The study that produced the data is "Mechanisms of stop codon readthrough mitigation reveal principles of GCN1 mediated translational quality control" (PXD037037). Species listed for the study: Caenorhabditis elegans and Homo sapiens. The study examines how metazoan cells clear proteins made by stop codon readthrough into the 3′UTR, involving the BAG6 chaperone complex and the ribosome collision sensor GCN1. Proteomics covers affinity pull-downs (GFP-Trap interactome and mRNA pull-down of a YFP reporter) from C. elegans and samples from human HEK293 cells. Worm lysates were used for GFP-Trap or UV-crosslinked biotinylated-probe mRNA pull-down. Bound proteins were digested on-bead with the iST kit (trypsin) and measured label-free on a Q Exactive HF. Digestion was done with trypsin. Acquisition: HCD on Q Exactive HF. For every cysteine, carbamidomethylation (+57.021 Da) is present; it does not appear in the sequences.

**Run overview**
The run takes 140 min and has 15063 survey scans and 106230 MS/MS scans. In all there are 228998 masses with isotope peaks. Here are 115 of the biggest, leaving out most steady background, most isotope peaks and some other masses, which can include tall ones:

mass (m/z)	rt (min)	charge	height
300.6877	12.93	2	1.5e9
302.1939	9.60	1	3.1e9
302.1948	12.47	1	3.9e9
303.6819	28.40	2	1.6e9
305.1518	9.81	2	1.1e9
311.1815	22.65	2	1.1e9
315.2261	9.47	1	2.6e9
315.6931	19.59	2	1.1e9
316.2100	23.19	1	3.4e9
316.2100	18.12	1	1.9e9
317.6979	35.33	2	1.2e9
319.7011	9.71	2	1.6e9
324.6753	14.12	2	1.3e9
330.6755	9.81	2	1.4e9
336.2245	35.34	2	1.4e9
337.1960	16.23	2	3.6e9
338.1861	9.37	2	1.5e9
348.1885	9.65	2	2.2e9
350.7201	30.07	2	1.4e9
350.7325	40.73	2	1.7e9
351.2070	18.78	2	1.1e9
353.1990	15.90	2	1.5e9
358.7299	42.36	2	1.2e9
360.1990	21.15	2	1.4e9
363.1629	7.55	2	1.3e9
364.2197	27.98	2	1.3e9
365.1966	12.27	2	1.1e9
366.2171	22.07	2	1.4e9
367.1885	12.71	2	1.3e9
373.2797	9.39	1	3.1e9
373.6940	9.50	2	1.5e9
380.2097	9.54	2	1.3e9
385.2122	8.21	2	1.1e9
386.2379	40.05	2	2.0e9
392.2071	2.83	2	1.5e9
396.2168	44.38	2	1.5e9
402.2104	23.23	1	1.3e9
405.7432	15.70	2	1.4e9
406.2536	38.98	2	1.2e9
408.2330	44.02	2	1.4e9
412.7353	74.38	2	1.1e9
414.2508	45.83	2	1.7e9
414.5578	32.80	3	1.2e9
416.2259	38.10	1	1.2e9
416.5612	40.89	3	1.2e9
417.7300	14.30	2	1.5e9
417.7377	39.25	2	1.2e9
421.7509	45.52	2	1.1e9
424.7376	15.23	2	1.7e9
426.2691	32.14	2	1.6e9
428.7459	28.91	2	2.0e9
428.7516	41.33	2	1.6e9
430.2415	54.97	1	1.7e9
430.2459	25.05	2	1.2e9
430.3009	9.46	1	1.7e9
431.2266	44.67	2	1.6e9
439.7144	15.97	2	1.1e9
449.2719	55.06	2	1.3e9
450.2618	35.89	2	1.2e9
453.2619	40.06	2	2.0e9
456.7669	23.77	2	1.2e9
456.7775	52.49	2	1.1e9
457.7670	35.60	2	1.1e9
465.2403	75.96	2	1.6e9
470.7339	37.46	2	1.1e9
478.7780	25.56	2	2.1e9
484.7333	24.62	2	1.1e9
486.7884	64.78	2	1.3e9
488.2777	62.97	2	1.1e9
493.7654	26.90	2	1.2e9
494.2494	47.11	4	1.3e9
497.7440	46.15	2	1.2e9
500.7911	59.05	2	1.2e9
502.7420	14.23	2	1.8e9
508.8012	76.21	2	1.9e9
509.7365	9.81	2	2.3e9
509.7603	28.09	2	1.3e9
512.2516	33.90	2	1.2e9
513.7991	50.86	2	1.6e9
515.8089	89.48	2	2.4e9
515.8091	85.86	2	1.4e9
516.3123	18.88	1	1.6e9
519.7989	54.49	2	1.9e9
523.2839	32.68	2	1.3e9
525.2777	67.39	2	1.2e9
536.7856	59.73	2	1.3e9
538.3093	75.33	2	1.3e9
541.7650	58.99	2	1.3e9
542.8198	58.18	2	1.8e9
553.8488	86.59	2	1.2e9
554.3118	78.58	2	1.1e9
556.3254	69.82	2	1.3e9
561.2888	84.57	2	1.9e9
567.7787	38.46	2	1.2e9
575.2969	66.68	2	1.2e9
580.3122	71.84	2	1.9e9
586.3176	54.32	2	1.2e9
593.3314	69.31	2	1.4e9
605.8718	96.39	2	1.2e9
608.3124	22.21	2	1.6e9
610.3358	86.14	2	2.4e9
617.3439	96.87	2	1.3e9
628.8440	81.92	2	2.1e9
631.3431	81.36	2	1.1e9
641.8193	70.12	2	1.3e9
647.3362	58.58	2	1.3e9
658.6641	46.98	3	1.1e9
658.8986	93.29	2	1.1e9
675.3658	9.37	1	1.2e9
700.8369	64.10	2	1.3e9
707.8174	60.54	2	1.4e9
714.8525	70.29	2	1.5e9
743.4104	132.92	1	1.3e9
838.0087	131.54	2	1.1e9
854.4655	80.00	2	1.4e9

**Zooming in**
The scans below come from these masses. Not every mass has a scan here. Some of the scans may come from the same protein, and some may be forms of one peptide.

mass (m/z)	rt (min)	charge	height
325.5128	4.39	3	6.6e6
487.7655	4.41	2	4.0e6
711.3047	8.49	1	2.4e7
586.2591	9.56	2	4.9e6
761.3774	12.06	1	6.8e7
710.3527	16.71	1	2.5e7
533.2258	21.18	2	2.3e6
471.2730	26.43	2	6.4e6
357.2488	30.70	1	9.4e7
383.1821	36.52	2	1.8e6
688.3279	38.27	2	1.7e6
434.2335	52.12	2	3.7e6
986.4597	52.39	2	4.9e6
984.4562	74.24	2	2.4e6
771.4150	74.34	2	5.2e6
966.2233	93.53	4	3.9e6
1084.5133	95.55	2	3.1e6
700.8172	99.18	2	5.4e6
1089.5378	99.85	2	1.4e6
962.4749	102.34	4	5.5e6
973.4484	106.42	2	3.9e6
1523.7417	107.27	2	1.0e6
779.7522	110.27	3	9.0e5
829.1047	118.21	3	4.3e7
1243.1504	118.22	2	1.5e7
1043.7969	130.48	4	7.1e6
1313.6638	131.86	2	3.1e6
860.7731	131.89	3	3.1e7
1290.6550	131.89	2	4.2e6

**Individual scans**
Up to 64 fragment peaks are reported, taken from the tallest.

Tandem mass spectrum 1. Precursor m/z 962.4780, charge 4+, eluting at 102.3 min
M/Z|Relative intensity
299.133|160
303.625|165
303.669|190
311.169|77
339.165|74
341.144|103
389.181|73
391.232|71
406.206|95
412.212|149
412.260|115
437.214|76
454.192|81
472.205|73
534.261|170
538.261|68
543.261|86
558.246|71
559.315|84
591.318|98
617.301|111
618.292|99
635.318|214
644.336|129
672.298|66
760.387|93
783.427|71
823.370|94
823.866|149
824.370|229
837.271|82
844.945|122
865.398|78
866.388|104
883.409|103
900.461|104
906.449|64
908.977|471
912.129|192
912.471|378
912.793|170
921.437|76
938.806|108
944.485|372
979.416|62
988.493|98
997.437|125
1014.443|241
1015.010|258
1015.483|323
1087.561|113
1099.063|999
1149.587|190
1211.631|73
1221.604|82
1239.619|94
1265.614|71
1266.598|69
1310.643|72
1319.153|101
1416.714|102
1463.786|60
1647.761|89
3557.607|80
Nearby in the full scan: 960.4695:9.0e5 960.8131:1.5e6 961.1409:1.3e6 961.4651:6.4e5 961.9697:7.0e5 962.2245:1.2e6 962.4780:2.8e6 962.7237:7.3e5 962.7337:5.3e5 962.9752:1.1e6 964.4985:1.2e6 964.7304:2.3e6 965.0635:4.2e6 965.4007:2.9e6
Top hit: ENLDPSNLMPPPNQTPAPDQPFALSTVREESSIPR at M+2 - probable, 85%
Protein: Holocytochrome c-type synthase (HCCS, P53701, Homo sapiens)
Fragment assignments:
- internal-PSN, 299.133
- b_3-H2O, 339.165
- internal-PDQ, 341.144
- internal-PPPN, 406.206
- internal-PPNQ, 437.214
- b_4-H2O, 454.192
- b_4, 472.205
- internal-PPPNQ, 534.261
- internal-PPNQT, 538.261
- y_5, 559.315
- y_15^2, 844.945
- b_8-H2O, 865.398
- b_8-NH3, 866.388
- b_8, 883.409
- y_16-NH3^2, 900.461
- y_16^2, 908.977
- y_25^3, 912.129
- y_25^3 M+1, 912.471
- y_26^3, 944.485
- b_9-NH3, 997.437
- b_9, 1014.443
- y_18^2, 1015.010
- y_20^2, 1099.063
- y_21^2, 1149.587
- y_24-NH3^2, 1310.643
- y_24^2, 1319.153

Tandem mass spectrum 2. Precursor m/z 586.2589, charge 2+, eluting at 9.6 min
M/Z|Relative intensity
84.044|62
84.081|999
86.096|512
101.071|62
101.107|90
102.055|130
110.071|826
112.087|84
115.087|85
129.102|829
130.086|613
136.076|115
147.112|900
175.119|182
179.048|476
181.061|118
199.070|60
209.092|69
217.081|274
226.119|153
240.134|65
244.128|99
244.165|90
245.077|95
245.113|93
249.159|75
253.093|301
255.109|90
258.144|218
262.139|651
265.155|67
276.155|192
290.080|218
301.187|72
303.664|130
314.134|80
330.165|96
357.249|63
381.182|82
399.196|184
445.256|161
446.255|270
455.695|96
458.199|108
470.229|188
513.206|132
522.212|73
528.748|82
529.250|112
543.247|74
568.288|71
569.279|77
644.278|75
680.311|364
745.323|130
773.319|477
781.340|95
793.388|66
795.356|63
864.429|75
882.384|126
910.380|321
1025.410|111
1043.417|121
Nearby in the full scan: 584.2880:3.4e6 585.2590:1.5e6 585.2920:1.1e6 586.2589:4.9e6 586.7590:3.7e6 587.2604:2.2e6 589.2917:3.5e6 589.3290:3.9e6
Top hit: DEGRWEHDK - secure, 99%
Protein: Protein CASC3 (CASC3, O15234, Homo sapiens)
Fragment assignments:
- imm E-H2O, 84.044
- imm K-NH3, 84.081
- imm K, 101.107
- imm E, 102.055
- imm H, 110.071
- imm R-NH3, 112.087
- y_1-H2O, 129.102
- y_1-NH3, 130.086
- y_1, 147.112
- a_2, 217.081
- y_2-H2O, 244.128
- b_2, 245.077
- y_2-NH3, 245.113
- internal-HD, 253.093
- y_2, 262.139
- b_5-NH3^2, 314.134
- y_3-H2O, 381.182
- y_3, 399.196
- b_7^2, 455.695
- b_4, 458.199
- b_8^2, 513.206
- y_8^2, 528.748
- internal-EGRW, 529.250
- b_5, 644.278
- a_6, 745.323
- b_6, 773.319
- a_7, 882.384
- b_7, 910.380
- b_8, 1025.410

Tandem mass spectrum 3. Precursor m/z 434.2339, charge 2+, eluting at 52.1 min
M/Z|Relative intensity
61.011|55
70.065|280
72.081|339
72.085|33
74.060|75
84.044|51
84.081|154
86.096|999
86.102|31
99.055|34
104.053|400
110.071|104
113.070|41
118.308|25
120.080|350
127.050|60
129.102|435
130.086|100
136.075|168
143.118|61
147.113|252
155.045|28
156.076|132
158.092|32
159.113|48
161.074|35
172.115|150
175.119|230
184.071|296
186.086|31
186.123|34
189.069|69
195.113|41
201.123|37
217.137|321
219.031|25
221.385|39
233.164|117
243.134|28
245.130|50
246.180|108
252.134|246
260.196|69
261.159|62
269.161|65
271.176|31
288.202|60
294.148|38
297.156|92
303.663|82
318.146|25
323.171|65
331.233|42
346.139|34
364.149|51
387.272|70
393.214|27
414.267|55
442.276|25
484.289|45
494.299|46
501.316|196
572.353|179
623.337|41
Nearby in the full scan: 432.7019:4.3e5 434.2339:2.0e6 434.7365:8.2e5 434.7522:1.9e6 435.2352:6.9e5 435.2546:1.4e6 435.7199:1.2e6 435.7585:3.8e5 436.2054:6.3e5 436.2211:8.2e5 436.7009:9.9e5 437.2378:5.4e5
Top hit: MLEYALK - probable, 85%
Protein: Striatin (STRN, O43815, Homo sapiens) (or a close relative)
Fragment assignments:
- imm E-H2O, 84.044
- imm K-NH3, 84.081
- imm L/I, 86.096
- imm M, 104.053
- y_1-H2O, 129.102
- y_1-NH3, 130.086
- imm Y, 136.075
- y_1, 147.113
- a_2, 217.137
- b_2, 245.130
- y_2, 260.196
- y_5-NH3^2, 303.663
- y_3, 331.233
- internal-EYA-H2O, 346.139
- internal-EYA, 364.149
- y_4, 494.299
- y_5, 623.337

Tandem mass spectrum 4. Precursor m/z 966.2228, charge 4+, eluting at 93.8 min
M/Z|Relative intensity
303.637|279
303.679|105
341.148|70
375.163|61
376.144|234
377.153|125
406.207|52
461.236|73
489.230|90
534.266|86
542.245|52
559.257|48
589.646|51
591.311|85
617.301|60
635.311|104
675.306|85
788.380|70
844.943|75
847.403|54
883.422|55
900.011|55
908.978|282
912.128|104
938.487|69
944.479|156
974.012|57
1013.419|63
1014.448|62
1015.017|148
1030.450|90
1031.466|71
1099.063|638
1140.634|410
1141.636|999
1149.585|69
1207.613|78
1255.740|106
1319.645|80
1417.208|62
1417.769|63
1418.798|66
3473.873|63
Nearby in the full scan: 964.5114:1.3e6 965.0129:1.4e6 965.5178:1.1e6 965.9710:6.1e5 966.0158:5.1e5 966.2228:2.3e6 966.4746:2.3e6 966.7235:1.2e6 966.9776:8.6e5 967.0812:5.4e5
Top hit: ENLDPSNLM[Oxidation]PPPNQTPAPDQPFALSTVREESSIPR at M+1 - uncertain, 45%; or ENLDPSNLM[Oxidation]PPPN[Deamidated]QTPAPDQPFALSTVREESSIPR - outside chance, 15%
Deamidation and a 13C precursor both add about 1 Da.
Protein: Holocytochrome c-type synthase (HCCS, P53701, Homo sapiens), if the peptide is right
Fragment assignments for the first candidate:
- internal-PPPN, 406.207
- internal-PPPNQ, 534.266
- internal-PSNLM[Oxidation], 559.257
- internal-PPPNQT, 635.311
- y_15^2, 844.943
- y_16^2, 908.978
- y_25^3, 912.128
- y_26^3, 944.479
- b_9-NH3, 1013.419
- y_18^2, 1015.017
- b_9, 1030.450
- y_20^2, 1099.063
- y_21^2, 1149.585

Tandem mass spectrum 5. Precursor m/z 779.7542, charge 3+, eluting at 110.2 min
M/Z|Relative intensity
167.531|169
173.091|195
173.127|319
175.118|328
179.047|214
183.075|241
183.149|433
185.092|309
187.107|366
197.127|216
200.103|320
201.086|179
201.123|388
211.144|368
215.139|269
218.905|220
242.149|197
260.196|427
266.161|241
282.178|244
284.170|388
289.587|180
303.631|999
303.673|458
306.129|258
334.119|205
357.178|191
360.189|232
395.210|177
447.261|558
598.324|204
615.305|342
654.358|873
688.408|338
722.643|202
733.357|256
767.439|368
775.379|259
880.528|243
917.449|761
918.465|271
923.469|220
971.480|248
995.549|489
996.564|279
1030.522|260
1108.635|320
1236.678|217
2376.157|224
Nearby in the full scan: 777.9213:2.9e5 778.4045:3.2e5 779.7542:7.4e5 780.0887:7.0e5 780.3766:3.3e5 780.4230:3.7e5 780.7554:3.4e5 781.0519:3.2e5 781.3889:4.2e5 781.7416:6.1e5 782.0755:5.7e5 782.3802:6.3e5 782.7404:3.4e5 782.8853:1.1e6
Top hit: PSPDHIQAAIAQLDLLGALEHK - secure, 99%
Protein: ATP-dependent RNA helicase DHX33 (DHX33, Q9H6R0, Homo sapiens)
Fragment assignments:
- b_2, 185.092
- internal-LGA, 242.149
- y_2-H2O, 266.161
- y_2, 284.170
- internal-QLD, 357.178
- y_3-H2O, 395.210
- y_6, 654.358
- y_7, 767.439
- b_7, 775.379
- y_8, 880.528
- b_9, 917.449
- y_9, 995.549
- b_10, 1030.522
- y_10, 1108.635
- y_11, 1236.678

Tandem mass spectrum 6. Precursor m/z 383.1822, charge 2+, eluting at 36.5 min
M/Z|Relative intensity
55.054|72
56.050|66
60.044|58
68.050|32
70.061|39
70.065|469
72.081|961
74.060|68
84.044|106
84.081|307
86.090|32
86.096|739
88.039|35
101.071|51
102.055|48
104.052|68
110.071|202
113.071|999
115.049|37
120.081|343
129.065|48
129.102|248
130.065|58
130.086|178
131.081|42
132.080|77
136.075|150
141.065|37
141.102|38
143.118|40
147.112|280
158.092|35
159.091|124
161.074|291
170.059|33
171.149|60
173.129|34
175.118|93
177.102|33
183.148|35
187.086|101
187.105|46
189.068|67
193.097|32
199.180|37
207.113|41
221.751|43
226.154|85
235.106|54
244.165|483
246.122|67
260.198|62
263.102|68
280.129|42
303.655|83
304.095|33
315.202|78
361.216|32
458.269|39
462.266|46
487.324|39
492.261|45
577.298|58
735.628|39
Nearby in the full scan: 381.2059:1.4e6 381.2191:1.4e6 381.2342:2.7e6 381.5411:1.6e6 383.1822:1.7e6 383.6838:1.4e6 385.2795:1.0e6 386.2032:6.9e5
Top hit: GMDFAPK - secure, 99%
Protein: Superkiller complex protein 2 (SKIC2, Q15477, Homo sapiens)
Fragment assignments:
- imm P, 70.065
- imm K-NH3, 84.081
- imm D, 88.039
- imm M, 104.052
- imm F, 120.081
- y_1-H2O, 129.102
- y_1-NH3, 130.086
- y_1, 147.112
- a_2, 161.074
- b_2, 189.068
- y_2-H2O, 226.154
- y_2, 244.165
- b_3, 304.095
- y_3, 315.202
- y_4, 462.266
- y_5, 577.298

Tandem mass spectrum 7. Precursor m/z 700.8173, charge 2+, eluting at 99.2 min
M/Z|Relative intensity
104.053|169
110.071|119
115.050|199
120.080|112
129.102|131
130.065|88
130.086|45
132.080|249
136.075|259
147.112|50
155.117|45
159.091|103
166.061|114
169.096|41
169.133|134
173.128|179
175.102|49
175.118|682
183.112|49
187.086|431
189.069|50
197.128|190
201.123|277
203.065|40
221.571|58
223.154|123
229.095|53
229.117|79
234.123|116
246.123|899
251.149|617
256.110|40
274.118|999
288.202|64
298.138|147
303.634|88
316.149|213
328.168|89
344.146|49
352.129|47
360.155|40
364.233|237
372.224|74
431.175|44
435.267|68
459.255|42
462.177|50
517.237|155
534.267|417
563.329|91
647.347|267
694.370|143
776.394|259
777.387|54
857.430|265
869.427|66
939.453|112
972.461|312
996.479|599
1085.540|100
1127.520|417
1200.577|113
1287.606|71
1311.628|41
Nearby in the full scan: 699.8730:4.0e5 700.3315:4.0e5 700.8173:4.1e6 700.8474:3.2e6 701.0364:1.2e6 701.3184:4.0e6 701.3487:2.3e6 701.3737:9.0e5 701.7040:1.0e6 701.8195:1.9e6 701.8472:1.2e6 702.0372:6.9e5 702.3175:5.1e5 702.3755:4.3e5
Top hit: SWMGYELPFDR - secure, 99%
Protein: Holocytochrome c-type synthase (HCCS, P53701, Homo sapiens)
Fragment assignments:
- imm M, 104.053
- imm F, 120.080
- imm Y, 136.075
- imm W, 159.091
- y_1, 175.118
- internal-MG, 189.069
- a_2, 246.123
- b_2-H2O, 256.110
- b_2, 274.118
- internal-MGY, 352.129
- internal-PFD, 360.155
- b_4, 462.177
- y_4-NH3, 517.237
- y_4, 534.267
- y_5, 647.347
- y_6, 776.394
- y_7, 939.453
- y_8, 996.479
- y_9, 1127.520
Likely also present: LSDLDYMQFIR (2+, m/z 700.85): b_2 201.123, y_2 288.202, b_3 316.149, y_3 435.267, y_4 563.329, y_5 694.370, y_6 857.430, y_7 972.461, y_8 1085.540, y_10 1287.606

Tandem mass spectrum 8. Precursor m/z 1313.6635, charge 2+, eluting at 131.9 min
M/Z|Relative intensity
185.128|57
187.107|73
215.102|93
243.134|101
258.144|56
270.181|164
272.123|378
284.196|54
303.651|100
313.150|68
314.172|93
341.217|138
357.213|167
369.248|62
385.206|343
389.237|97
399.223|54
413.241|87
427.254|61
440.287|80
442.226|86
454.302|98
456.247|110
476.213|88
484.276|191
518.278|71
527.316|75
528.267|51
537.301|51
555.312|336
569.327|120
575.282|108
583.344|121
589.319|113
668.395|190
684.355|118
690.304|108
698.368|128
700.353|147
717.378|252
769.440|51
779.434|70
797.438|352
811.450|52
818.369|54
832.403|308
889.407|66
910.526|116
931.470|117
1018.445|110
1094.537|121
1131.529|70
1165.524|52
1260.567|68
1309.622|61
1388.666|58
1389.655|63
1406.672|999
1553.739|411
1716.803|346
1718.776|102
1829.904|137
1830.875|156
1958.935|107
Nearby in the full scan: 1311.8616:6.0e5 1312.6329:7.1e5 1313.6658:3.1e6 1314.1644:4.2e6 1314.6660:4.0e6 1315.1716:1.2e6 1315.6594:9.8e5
Top hit: DVGIVALEIYFPSQYVDQAELEK - secure, 99%
Protein: Hydroxymethylglutaryl-CoA synthase, cytoplasmic (HMGCS1, Q01581, Homo sapiens)
Fragment assignments:
- internal-AL, 185.128
- a_2, 187.107
- b_2, 215.102
- internal-LE, 243.134
- y_2-H2O, 258.144
- internal-VGI, 270.181
- b_3, 272.123
- internal-IVA, 284.196
- internal-PSQ, 313.150
- internal-ALE, 314.172
- internal-GIVA, 341.217
- a_4, 357.213
- internal-VGIV, 369.248
- b_4, 385.206
- y_3, 389.237
- internal-VALE, 413.241
- internal-ALEI, 427.254
- internal-QAEL, 442.226
- internal-PSQY, 476.213
- b_5, 484.276
- y_4, 518.278
- a_6, 527.316
- b_6-H2O, 537.301
- b_6, 555.312
- internal-PSQYV, 575.282
- y_5, 589.319
- b_7, 668.395
- internal-PSQYVD, 690.304
- y_6-NH3, 700.353
- y_6, 717.378
- a_8, 769.440
- b_8-H2O, 779.434
- b_8, 797.438
- y_7, 832.403
- b_9, 910.526
- y_8, 931.470
- y_9, 1094.537
- y_11, 1309.622
- y_12-H2O, 1388.666
- y_12-NH3, 1389.655
- y_12, 1406.672
- y_13, 1553.739
- y_14, 1716.803
- y_15, 1829.904
- y_16, 1958.935

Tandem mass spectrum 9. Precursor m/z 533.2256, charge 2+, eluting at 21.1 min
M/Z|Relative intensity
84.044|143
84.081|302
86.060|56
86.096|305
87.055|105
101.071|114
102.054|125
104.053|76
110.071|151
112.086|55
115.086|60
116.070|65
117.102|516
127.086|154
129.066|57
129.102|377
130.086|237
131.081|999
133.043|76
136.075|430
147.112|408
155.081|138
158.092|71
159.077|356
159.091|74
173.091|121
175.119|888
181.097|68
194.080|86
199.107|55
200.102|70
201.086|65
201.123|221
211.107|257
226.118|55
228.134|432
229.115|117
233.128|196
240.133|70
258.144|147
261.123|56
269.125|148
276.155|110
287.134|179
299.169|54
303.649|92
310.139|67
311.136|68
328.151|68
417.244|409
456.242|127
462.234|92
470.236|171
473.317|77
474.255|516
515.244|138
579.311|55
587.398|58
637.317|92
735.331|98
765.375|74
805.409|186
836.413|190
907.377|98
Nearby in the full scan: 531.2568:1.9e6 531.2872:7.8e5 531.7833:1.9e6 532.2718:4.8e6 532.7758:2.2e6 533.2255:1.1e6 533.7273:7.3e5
Top hit: SAGDGTDWEK - secure, 99%
Protein: Striatin (STRN, O43815, Homo sapiens)
Fragment assignments:
- imm E-H2O, 84.044
- imm K-NH3, 84.081
- imm E, 102.054
- y_1-H2O, 129.102
- y_1-NH3, 130.086
- a_2, 131.081
- y_1, 147.112
- b_2, 159.077
- imm W, 159.091
- y_2-H2O, 258.144
- y_2, 276.155
- y_3, 462.234
- y_6, 735.331
- y_8, 907.377
Likely also present: VQAGAYPTEK (2+, m/z 532.27): b_2 228.134, b_3 299.169, y_4 474.255, y_5 637.317, y_7 765.375, y_8 836.413

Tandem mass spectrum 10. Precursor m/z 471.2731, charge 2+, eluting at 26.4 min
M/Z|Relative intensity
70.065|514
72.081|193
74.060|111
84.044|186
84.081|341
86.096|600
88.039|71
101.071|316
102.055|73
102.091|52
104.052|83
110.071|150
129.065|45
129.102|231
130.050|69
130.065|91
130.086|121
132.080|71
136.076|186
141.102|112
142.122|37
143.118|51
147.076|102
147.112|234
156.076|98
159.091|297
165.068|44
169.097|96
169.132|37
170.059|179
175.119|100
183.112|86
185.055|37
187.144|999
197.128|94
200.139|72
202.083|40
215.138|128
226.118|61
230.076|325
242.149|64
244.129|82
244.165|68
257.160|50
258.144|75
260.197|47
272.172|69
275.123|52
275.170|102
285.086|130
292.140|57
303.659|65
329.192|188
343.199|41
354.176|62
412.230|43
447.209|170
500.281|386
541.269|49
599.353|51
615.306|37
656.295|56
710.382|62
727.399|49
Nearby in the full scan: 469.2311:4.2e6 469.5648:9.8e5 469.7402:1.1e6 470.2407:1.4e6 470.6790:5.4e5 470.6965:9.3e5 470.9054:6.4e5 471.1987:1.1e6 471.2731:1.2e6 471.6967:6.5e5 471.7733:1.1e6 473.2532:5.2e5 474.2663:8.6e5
Top hit: TIQVPQQK - secure, 99%
Protein: Polymerase delta-interacting protein 3 (POLDIP3, Q9BY77, Homo sapiens)
Fragment assignments:
- imm P, 70.065
- imm V, 72.081
- a_1, 74.060
- imm Q-NH3, 84.044
- imm K-NH3, 84.081
- imm L/I, 86.096
- imm Q, 101.071
- y_1-H2O, 129.102
- y_1-NH3, 130.086
- y_1, 147.112
- a_2, 187.144
- b_2-H2O, 197.128
- b_2, 215.138
- internal-PQ, 226.118
- internal-IQ, 242.149
- y_2-H2O, 257.160
- y_2-NH3, 258.144
- y_2, 275.170
- b_3, 343.199
- internal-PQQ, 354.176
- y_4, 500.281
- y_5, 599.353
- y_6-NH3, 710.382
- y_6, 727.399

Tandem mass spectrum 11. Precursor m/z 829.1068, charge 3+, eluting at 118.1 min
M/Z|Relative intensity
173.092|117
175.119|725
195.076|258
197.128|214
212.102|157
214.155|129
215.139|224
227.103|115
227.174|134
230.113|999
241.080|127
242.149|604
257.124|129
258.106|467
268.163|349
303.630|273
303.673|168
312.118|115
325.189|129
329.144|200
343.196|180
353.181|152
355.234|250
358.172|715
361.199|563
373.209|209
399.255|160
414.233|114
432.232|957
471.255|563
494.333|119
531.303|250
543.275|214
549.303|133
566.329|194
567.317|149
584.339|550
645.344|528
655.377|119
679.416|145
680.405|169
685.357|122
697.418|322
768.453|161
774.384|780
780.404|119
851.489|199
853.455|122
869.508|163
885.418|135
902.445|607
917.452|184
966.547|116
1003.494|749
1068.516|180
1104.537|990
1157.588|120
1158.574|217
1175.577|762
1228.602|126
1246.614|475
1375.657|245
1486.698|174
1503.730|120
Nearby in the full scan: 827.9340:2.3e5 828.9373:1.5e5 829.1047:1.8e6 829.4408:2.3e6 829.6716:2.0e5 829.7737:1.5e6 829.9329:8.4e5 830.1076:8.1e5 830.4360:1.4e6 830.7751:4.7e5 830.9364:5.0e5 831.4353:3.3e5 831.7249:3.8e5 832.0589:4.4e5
Top hit: TQQLLLATLQEAATTQENVAWR - secure, 99%
Protein: Ubiquinol-cytochrome-c reductase complex assembly factor 3 (UQCC3, Q6UW78, Homo sapiens)
Fragment assignments:
- internal-AT, 173.092
- y_1, 175.119
- internal-TL-H2O, 197.128
- b_2-H2O, 212.102
- internal-QL-CO, 214.155
- internal-TL, 215.139
- internal-LL, 227.174
- b_2, 230.113
- internal-QL, 242.149
- internal-QQ, 257.124
- internal-QE, 258.106
- internal-TLQ-H2O, 325.189
- internal-QEA, 329.144
- internal-TLQ, 343.196
- internal-QLL, 355.234
- b_3, 358.172
- y_2, 361.199
- internal-ATLQ, 414.233
- y_3, 432.232
- b_4, 471.255
- y_4, 531.303
- b_5-H2O, 566.329
- b_5-NH3, 567.317
- b_5, 584.339
- y_5, 645.344
- b_6-H2O, 679.416
- b_6, 697.418
- b_7, 768.453
- y_6, 774.384
- b_8-H2O, 851.489
- b_8, 869.508
- y_7-NH3, 885.418
- y_7, 902.445
- y_8, 1003.494
- y_9, 1104.537
- y_10, 1175.577
- y_11-H2O, 1228.602
- y_11, 1246.614
- y_12, 1375.657
- y_13-NH3, 1486.698

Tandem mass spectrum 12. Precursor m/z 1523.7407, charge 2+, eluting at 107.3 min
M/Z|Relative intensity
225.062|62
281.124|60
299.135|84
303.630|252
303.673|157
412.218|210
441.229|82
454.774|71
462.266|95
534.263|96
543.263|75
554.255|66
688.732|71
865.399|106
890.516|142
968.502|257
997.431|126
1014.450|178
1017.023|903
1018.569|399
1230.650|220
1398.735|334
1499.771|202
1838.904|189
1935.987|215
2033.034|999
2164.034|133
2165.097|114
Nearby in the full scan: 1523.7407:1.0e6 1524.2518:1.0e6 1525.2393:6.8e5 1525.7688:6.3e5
Top hit: ENLDPSNLMPPPNQTPAPDQPFALSTVR - probable, 90%
Protein: Holocytochrome c-type synthase (HCCS, P53701, Homo sapiens)
Fragment assignments:
- internal-PSN-H2O, 281.124
- internal-PSN, 299.135
- internal-PSNL, 412.218
- y_4, 462.266
- internal-PPPNQ, 534.263
- b_8-H2O, 865.399
- y_8, 890.516
- y_18^2, 968.502
- b_9-NH3, 997.431
- b_9, 1014.450
- y_19^2, 1017.023
- y_9, 1018.569
- y_11, 1230.650
- y_13, 1398.735
- y_14, 1499.771
- y_17, 1838.904
- y_18, 1935.987
- y_19, 2033.034

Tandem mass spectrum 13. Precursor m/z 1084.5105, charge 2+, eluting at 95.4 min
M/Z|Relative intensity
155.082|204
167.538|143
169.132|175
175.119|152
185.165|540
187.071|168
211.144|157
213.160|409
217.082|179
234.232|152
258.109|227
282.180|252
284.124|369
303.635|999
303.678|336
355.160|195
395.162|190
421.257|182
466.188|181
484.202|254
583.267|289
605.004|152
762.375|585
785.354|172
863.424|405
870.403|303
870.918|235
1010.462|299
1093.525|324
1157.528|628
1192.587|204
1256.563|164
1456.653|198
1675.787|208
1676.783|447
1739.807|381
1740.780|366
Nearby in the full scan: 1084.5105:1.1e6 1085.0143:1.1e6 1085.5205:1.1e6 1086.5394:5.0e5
Top hit: VISEPGEAEVFM[Oxidation]TPEDFVR - secure, 99%
Protein: Calcium uptake protein 1, mitochondrial (MICU1, Q9BPX6, Homo sapiens)
Fragment assignments:
- internal-PG, 155.082
- y_1, 175.119
- a_2, 185.165
- internal-GE, 187.071
- b_2, 213.160
- internal-SE, 217.082
- internal-GEA, 258.109
- b_3-H2O, 282.180
- internal-EPG, 284.124
- internal-PGEA, 355.160
- y_3, 421.257
- internal-PGEAE, 484.202
- y_6, 762.375
- y_7, 863.424
- y_15^2, 870.403
- y_8, 1010.462
- y_9-CH4SO, 1093.525
- y_9, 1157.528
- y_15-CH4SO, 1675.787
- y_15, 1739.807

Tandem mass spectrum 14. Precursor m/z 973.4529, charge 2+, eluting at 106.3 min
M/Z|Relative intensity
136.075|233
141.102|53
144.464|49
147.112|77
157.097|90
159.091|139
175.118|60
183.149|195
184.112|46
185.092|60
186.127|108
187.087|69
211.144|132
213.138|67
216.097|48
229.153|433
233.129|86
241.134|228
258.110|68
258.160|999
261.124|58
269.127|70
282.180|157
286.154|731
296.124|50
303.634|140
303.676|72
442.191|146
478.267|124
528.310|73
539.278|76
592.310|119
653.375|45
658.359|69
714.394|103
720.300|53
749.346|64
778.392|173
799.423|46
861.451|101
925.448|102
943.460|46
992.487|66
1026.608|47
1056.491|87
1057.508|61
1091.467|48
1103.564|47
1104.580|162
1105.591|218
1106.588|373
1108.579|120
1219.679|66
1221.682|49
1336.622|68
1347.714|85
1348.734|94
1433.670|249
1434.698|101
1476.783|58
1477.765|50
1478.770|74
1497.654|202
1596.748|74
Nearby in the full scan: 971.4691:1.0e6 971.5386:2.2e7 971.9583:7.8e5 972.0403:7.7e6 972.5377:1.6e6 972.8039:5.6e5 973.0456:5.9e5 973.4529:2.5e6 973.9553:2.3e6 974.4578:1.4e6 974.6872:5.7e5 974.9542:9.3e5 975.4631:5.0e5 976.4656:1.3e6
Top hit: WVYPSEQMFWNAM[Oxidation]LK - secure, 99%
Protein: Holocytochrome c-type synthase (HCCS, P53701, Homo sapiens)
Fragment assignments:
- imm Y, 136.075
- y_1, 147.112
- imm W, 159.091
- a_2, 258.160
- b_2, 286.154
- internal-PSEQ, 442.191
- y_4, 478.267
- y_5-CH4SO, 528.310
- y_5, 592.310
- y_6-CH4SO, 714.394
- internal-PSEQMF, 720.300
- y_12^2, 749.346
- y_6, 778.392
- y_7, 925.448
- y_8, 1056.491
- y_13-CH4SO, 1596.748

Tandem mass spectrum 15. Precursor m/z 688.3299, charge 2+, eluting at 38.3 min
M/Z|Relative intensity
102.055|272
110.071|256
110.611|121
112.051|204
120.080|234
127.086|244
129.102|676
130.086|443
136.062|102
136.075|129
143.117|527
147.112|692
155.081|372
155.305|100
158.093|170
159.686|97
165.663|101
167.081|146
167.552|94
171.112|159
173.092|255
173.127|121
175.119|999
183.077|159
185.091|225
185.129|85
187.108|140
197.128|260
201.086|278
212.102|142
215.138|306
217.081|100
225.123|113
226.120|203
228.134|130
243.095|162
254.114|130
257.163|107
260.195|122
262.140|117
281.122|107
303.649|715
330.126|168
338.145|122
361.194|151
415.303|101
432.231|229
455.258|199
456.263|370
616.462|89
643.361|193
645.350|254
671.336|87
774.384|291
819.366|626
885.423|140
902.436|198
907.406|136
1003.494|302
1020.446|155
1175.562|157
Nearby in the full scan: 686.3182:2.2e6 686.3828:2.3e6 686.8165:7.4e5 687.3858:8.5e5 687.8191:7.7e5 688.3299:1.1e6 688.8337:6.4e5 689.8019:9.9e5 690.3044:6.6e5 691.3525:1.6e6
Against scan 11, this peptide measures about 1109.65 Da lighter. Recurring here: that scan's y_1, y_2, y_3, y_5, y_6, y_7, y_8 and y_10.
Top hit: EAATTQENVAWR - secure, 99%
Protein: Ubiquinol-cytochrome-c reductase complex assembly factor 3 (UQCC3, Q6UW78, Homo sapiens)
Fragment assignments:
- a_1, 102.055
- y_1-NH3, 158.093
- a_2, 173.092
- y_1, 175.119
- b_2-H2O, 183.077
- b_2, 201.086
- b_3-H2O, 254.114
- y_2, 361.194
- y_3, 432.231
- y_5, 645.350
- y_6, 774.384
- y_7-NH3, 885.423
- y_7, 902.436
- y_8, 1003.494
- y_10, 1175.562

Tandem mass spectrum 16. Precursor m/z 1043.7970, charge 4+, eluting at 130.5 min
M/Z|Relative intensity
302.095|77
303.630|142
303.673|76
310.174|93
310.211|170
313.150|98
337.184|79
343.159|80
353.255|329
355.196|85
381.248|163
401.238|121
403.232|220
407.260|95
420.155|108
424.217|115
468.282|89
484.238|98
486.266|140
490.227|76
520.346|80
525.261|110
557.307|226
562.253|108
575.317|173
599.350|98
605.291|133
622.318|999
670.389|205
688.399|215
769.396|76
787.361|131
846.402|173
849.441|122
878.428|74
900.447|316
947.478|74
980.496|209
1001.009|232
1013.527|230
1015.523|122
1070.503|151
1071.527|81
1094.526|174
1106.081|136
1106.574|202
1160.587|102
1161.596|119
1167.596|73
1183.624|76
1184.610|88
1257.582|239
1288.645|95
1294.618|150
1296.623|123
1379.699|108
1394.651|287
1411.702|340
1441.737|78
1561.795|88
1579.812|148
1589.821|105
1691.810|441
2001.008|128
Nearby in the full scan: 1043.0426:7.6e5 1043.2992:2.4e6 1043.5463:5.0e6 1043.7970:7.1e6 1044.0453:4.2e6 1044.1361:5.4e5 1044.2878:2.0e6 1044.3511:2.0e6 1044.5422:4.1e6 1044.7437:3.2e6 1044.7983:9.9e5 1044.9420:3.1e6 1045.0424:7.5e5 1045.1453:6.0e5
Top hit: LPGISETAMIFAGVDVTKEPIPVIPTVHYNM[Oxidation]GGVPTNYK - probable, 90%
Protein: Succinate dehydrogenase [ubiquinone] flavoprotein subunit, mitochondrial (sdha-1, Q09508, Caenorhabditis elegans)
Fragment assignments:
- y_2, 310.174
- internal-IPV, 310.211
- internal-PTN, 313.150
- internal-KEP-H2O, 337.184
- internal-AGVD, 343.159
- a_4, 353.255
- internal-KEP, 355.196
- b_4, 381.248
- internal-PIPV, 407.260
- y_3, 424.217
- b_5, 468.282
- internal-PGISE, 484.238
- internal-PIPVI, 520.346
- y_4, 525.261
- y_5-NH3, 605.291
- y_5, 622.318
- b_8, 769.396
- b_9, 900.447
- b_19^2, 980.496
- b_10, 1013.527
- b_11, 1160.587
- b_11 M+1, 1161.596
- b_23^2, 1183.624
- b_13, 1288.645

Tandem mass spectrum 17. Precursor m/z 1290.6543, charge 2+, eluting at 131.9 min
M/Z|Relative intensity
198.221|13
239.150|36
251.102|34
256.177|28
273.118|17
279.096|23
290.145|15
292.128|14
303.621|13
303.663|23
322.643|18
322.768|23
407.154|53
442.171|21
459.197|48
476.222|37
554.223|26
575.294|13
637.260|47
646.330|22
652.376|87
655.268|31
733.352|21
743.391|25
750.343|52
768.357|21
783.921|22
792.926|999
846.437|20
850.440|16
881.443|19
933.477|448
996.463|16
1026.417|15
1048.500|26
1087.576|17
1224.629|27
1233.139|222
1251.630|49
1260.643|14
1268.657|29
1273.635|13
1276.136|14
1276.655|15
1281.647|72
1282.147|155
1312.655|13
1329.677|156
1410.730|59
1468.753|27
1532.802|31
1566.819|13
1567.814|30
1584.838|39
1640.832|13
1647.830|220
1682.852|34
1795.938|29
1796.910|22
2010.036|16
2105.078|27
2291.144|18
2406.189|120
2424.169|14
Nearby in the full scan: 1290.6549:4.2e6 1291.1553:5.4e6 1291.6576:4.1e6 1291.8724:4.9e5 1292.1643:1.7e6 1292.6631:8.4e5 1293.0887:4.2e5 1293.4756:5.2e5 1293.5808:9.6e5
Top hit: DYQFTILDVRPALDSLSAVWDR - secure, 99%
Protein: Holocytochrome c-type synthase (HCCS, P53701, Homo sapiens)
Fragment assignments:
- a_2, 251.102
- internal-VR, 256.177
- y_2-NH3, 273.118
- b_2, 279.096
- y_2, 290.145
- internal-YQ, 292.128
- b_3, 407.154
- y_3-NH3, 459.197
- y_3, 476.222
- b_4, 554.223
- y_4, 575.294
- b_5-H2O, 637.260
- y_5, 646.330
- b_5, 655.268
- y_6, 733.352
- y_13^2, 743.391
- b_6-H2O, 750.343
- b_6, 768.357
- y_14-H2O^2, 783.921
- y_14^2, 792.926
- y_7, 846.437
- y_15^2, 850.440
- b_7, 881.443
- y_8, 933.477
- b_8, 996.463
- y_9, 1048.500
- y_19^2, 1087.576
- y_21-NH3^2, 1224.629
- y_21^2, 1233.139
- b_10, 1251.630
- prec-H2O^2, 1281.647
- prec-NH3^2, 1282.147
- y_12-NH3, 1312.655
- y_12, 1329.677
- y_13-NH3, 1468.753
- b_13, 1532.802
- y_14-H2O, 1566.819
- y_14-NH3, 1567.814
- y_14, 1584.838
- b_14, 1647.830
- y_15-NH3, 1682.852
- y_16-NH3, 1795.938
- y_18-NH3, 2010.036
- b_19, 2105.078
- b_20, 2291.144
- b_21, 2406.189

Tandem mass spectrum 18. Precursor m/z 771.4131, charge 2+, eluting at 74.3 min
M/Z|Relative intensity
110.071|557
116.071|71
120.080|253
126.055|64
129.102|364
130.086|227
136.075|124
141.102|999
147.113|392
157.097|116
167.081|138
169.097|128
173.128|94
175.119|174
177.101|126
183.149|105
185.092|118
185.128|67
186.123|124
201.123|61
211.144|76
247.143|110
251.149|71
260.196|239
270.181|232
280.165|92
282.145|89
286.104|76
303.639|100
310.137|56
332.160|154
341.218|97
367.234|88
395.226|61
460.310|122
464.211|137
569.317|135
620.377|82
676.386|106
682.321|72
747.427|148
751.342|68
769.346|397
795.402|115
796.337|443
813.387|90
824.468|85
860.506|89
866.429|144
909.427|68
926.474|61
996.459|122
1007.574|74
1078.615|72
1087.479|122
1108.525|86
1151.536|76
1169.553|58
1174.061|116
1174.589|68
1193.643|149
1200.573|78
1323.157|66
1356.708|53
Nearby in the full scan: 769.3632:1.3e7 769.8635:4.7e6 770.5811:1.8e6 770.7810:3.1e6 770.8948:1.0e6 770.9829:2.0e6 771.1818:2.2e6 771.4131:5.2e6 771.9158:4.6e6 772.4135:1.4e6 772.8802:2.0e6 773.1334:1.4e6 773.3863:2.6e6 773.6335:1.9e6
Top hit: ITSADGHIESSALLK - favoured, 65%
Protein: Oxidation resistance protein 1 (OXR1, Q8N573, Homo sapiens), if the peptide is right
Fragment assignments:
- imm H, 110.071
- y_1-H2O, 129.102
- y_1-NH3, 130.086
- y_1, 147.113
- y_2, 260.196
- b_7, 682.321
- y_7, 747.427
- b_8, 795.402
- y_8, 860.506
- b_12-H2O, 1151.536
- b_12, 1169.553

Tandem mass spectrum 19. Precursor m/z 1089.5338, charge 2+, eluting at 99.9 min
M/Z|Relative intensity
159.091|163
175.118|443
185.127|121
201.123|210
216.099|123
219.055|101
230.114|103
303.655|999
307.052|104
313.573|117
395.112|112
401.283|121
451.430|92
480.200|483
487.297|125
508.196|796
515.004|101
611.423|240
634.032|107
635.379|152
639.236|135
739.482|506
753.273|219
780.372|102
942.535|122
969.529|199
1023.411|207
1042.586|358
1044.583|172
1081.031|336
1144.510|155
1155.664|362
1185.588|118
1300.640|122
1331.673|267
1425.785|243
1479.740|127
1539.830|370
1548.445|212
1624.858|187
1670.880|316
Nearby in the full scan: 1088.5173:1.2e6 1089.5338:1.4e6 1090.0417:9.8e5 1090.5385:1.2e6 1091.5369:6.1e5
Top hit: CN[Ammonia-loss]LHMNGNVITSDQPILLR - favoured, 70%
Protein: Polymerase delta-interacting protein 3 (POLDIP3, Q9BY77, Homo sapiens), if the peptide is right
Fragment assignments:
- y_1, 175.118
- y_3, 401.283
- a_4, 480.200
- b_4, 508.196
- y_5, 611.423
- b_5, 639.236
- y_6, 739.482
- b_6, 753.273
- b_9, 1023.411
- y_9, 1042.586
- prec-NH3^2, 1081.031
- y_10, 1155.664
- y_13, 1425.785
- y_14, 1539.830
- y_15, 1670.880

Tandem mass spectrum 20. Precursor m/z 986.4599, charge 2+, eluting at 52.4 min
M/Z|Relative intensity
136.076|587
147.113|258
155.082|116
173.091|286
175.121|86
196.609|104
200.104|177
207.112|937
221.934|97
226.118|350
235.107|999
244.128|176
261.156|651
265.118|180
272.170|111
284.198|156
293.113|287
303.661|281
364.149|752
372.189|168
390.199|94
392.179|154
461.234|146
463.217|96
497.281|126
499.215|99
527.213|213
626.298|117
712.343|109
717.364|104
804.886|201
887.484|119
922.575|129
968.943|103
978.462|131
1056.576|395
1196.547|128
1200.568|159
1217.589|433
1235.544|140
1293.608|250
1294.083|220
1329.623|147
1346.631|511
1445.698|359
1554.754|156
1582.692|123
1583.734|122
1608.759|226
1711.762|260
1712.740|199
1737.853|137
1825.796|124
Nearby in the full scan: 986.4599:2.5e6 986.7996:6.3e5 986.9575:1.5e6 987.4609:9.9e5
Top hit: no reliable match

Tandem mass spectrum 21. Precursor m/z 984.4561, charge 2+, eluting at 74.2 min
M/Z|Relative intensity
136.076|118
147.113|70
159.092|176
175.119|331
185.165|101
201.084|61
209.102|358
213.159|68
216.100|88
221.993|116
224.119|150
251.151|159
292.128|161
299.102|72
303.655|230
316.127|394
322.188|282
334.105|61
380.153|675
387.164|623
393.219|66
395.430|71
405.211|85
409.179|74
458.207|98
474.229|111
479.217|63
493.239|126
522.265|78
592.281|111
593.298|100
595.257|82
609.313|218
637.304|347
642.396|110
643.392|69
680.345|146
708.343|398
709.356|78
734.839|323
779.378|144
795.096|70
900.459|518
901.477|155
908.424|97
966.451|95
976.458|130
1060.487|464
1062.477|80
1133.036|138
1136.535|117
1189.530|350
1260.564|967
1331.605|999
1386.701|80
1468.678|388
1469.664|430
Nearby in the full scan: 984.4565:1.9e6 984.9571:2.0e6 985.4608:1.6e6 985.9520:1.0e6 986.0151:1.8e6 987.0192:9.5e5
Top hit: not identified

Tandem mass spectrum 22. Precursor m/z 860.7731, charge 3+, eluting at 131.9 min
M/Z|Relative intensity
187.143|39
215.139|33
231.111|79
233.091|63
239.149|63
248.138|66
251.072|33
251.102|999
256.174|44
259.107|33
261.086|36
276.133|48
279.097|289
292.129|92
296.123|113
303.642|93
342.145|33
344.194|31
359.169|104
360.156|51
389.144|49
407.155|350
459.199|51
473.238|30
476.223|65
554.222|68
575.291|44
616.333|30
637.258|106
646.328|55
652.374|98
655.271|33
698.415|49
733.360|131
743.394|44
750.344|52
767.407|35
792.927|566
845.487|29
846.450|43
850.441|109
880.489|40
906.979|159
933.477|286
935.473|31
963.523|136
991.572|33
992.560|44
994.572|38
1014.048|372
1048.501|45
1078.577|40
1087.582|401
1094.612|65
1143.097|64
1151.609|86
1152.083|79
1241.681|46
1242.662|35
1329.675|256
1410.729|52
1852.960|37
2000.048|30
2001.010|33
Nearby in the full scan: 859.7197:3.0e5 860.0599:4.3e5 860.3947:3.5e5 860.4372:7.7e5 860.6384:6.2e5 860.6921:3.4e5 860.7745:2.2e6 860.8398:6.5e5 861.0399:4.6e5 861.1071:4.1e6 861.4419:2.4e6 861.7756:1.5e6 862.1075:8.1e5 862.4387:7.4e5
The same neutral mass as scan 17, at another charge and at about the same time. The peaks in common include scan 17's y_7, y_8, y_9, y_12, y_13^2, y_14^2, y_15^2 and y_19^2.
Top hit: DYQFTILDVRPALDSLSAVWDR - secure, 99%
Protein: Holocytochrome c-type synthase (HCCS, P53701, Homo sapiens)
Fragment assignments:
- internal-TI-CO, 187.143
- internal-TI, 215.139
- internal-QF-CO, 248.138
- a_2, 251.102
- internal-VR, 256.174
- b_2-H2O, 261.086
- internal-QF, 276.133
- b_2, 279.097
- internal-YQ, 292.129
- b_3-H2O, 389.144
- b_3, 407.155
- y_3-NH3, 459.199
- y_3, 476.223
- b_4, 554.222
- y_4, 575.291
- b_5-H2O, 637.258
- y_5, 646.328
- b_5, 655.271
- y_6, 733.360
- y_13^2, 743.394
- b_6-H2O, 750.344
- y_14^2, 792.927
- y_7, 846.450
- y_15^2, 850.441
- y_16^2, 906.979
- y_8, 933.477
- y_17^2, 963.523
- y_18^2, 1014.048
- y_9, 1048.501
- y_19-H2O^2, 1078.577
- y_19^2, 1087.582
- y_20-NH3^2, 1143.097
- y_20^2, 1151.609
- y_12, 1329.675

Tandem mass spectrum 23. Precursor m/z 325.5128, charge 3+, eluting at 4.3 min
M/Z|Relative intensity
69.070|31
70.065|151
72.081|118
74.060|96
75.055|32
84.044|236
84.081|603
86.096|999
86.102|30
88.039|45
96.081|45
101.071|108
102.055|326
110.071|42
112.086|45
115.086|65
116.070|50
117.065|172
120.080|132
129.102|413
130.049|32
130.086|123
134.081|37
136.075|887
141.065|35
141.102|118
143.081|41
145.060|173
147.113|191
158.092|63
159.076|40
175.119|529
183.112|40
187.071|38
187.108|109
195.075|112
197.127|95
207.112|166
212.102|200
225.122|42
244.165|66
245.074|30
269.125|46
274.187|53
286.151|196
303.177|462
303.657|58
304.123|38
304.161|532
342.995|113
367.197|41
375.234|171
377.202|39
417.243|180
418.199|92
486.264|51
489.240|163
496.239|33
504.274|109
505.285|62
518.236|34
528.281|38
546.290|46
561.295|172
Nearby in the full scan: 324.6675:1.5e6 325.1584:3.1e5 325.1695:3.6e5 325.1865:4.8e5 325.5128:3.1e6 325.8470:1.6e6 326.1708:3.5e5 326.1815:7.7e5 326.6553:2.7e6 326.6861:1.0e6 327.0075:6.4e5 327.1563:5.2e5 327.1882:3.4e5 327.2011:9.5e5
Top hit: REKTSEPK - probable, 90%
Protein: RING finger protein 207 (RNF207, Q6ZRF8, Homo sapiens)
Fragment assignments:
- imm P, 70.065
- y_1^2, 74.060
- imm E-H2O, 84.044
- imm K-NH3, 84.081
- imm E, 102.055
- imm R-NH3, 112.086
- y_1-H2O, 129.102
- y_1-NH3, 130.086
- y_1, 147.113
- y_3^2, 187.108
- y_2, 244.165
- b_2-NH3, 269.125
- b_2, 286.151

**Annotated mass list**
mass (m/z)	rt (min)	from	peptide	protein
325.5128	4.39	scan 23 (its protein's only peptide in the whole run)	REKTSEPK	RNF207 (rests on one peptide)
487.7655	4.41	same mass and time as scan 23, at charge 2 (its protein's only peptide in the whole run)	REKTSEPK	RNF207 (rests on one peptide)
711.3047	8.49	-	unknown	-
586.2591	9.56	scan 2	DEGRWEHDK	CASC3
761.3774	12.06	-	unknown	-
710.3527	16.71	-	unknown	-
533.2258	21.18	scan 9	SAGDGTDWEK	STRN
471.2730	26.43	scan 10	TIQVPQQK	POLDIP3
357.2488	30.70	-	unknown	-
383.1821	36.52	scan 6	GMDFAPK	SKIC2
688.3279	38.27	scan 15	EAATTQENVAWR	UQCC3
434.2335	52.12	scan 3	MLEYALK	STRN (or a close relative)
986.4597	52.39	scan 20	unknown	-
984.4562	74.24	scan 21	unknown	-
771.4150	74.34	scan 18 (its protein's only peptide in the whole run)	ITSADGHIESSALLK (uncertain)	OXR1, if the peptide is right (rests on one peptide)
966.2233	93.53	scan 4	ENLDPSNLM[Oxidation]PPPNQTPAPDQPFALSTVREESSIPR at M+1 (only a guess)	HCCS, if the peptide is right
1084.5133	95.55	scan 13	VISEPGEAEVFM[Oxidation]TPEDFVR	MICU1
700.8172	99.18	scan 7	SWMGYELPFDR	HCCS
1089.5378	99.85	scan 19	CN[Ammonia-loss]LHMNGNVITSDQPILLR (uncertain)	POLDIP3, if the peptide is right
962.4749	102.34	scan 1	ENLDPSNLMPPPNQTPAPDQPFALSTVREESSIPR at M+2	HCCS
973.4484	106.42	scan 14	WVYPSEQMFWNAM[Oxidation]LK	HCCS
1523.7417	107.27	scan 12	ENLDPSNLMPPPNQTPAPDQPFALSTVR	HCCS
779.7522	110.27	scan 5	PSPDHIQAAIAQLDLLGALEHK	DHX33
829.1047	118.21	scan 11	TQQLLLATLQEAATTQENVAWR	UQCC3
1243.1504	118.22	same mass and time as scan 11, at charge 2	TQQLLLATLQEAATTQENVAWR	UQCC3
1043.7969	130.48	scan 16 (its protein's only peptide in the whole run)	LPGISETAMIFAGVDVTKEPIPVIPTVHYNM[Oxidation]GGVPTNYK	sdha-1 (rests on one peptide)
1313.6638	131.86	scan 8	DVGIVALEIYFPSQYVDQAELEK	HMGCS1
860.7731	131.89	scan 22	DYQFTILDVRPALDSLSAVWDR	HCCS
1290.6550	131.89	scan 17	DYQFTILDVRPALDSLSAVWDR	HCCS

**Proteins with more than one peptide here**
- Scans 1, 7, 12, 14, 17 and 22: 5 peptides of Holocytochrome c-type synthase (HCCS, P53701, Homo sapiens). These scans cover residues 77-111, 118-132, 200-210 and 237-258 of its 268 residues. Scan 4 may belong here too.
- Scans 3 and 9: 2 peptides of Striatin (STRN, O43815, Homo sapiens). These scans cover residues 104-110 and 303-312 of its 780 residues. 1 of the peptides could also come from a close relative.
- Scans 11 and 15: 2 peptides of Ubiquinol-cytochrome-c reductase complex assembly factor 3 (UQCC3, Q6UW78, Homo sapiens). These scans cover residues 56-77 of its 93 residues.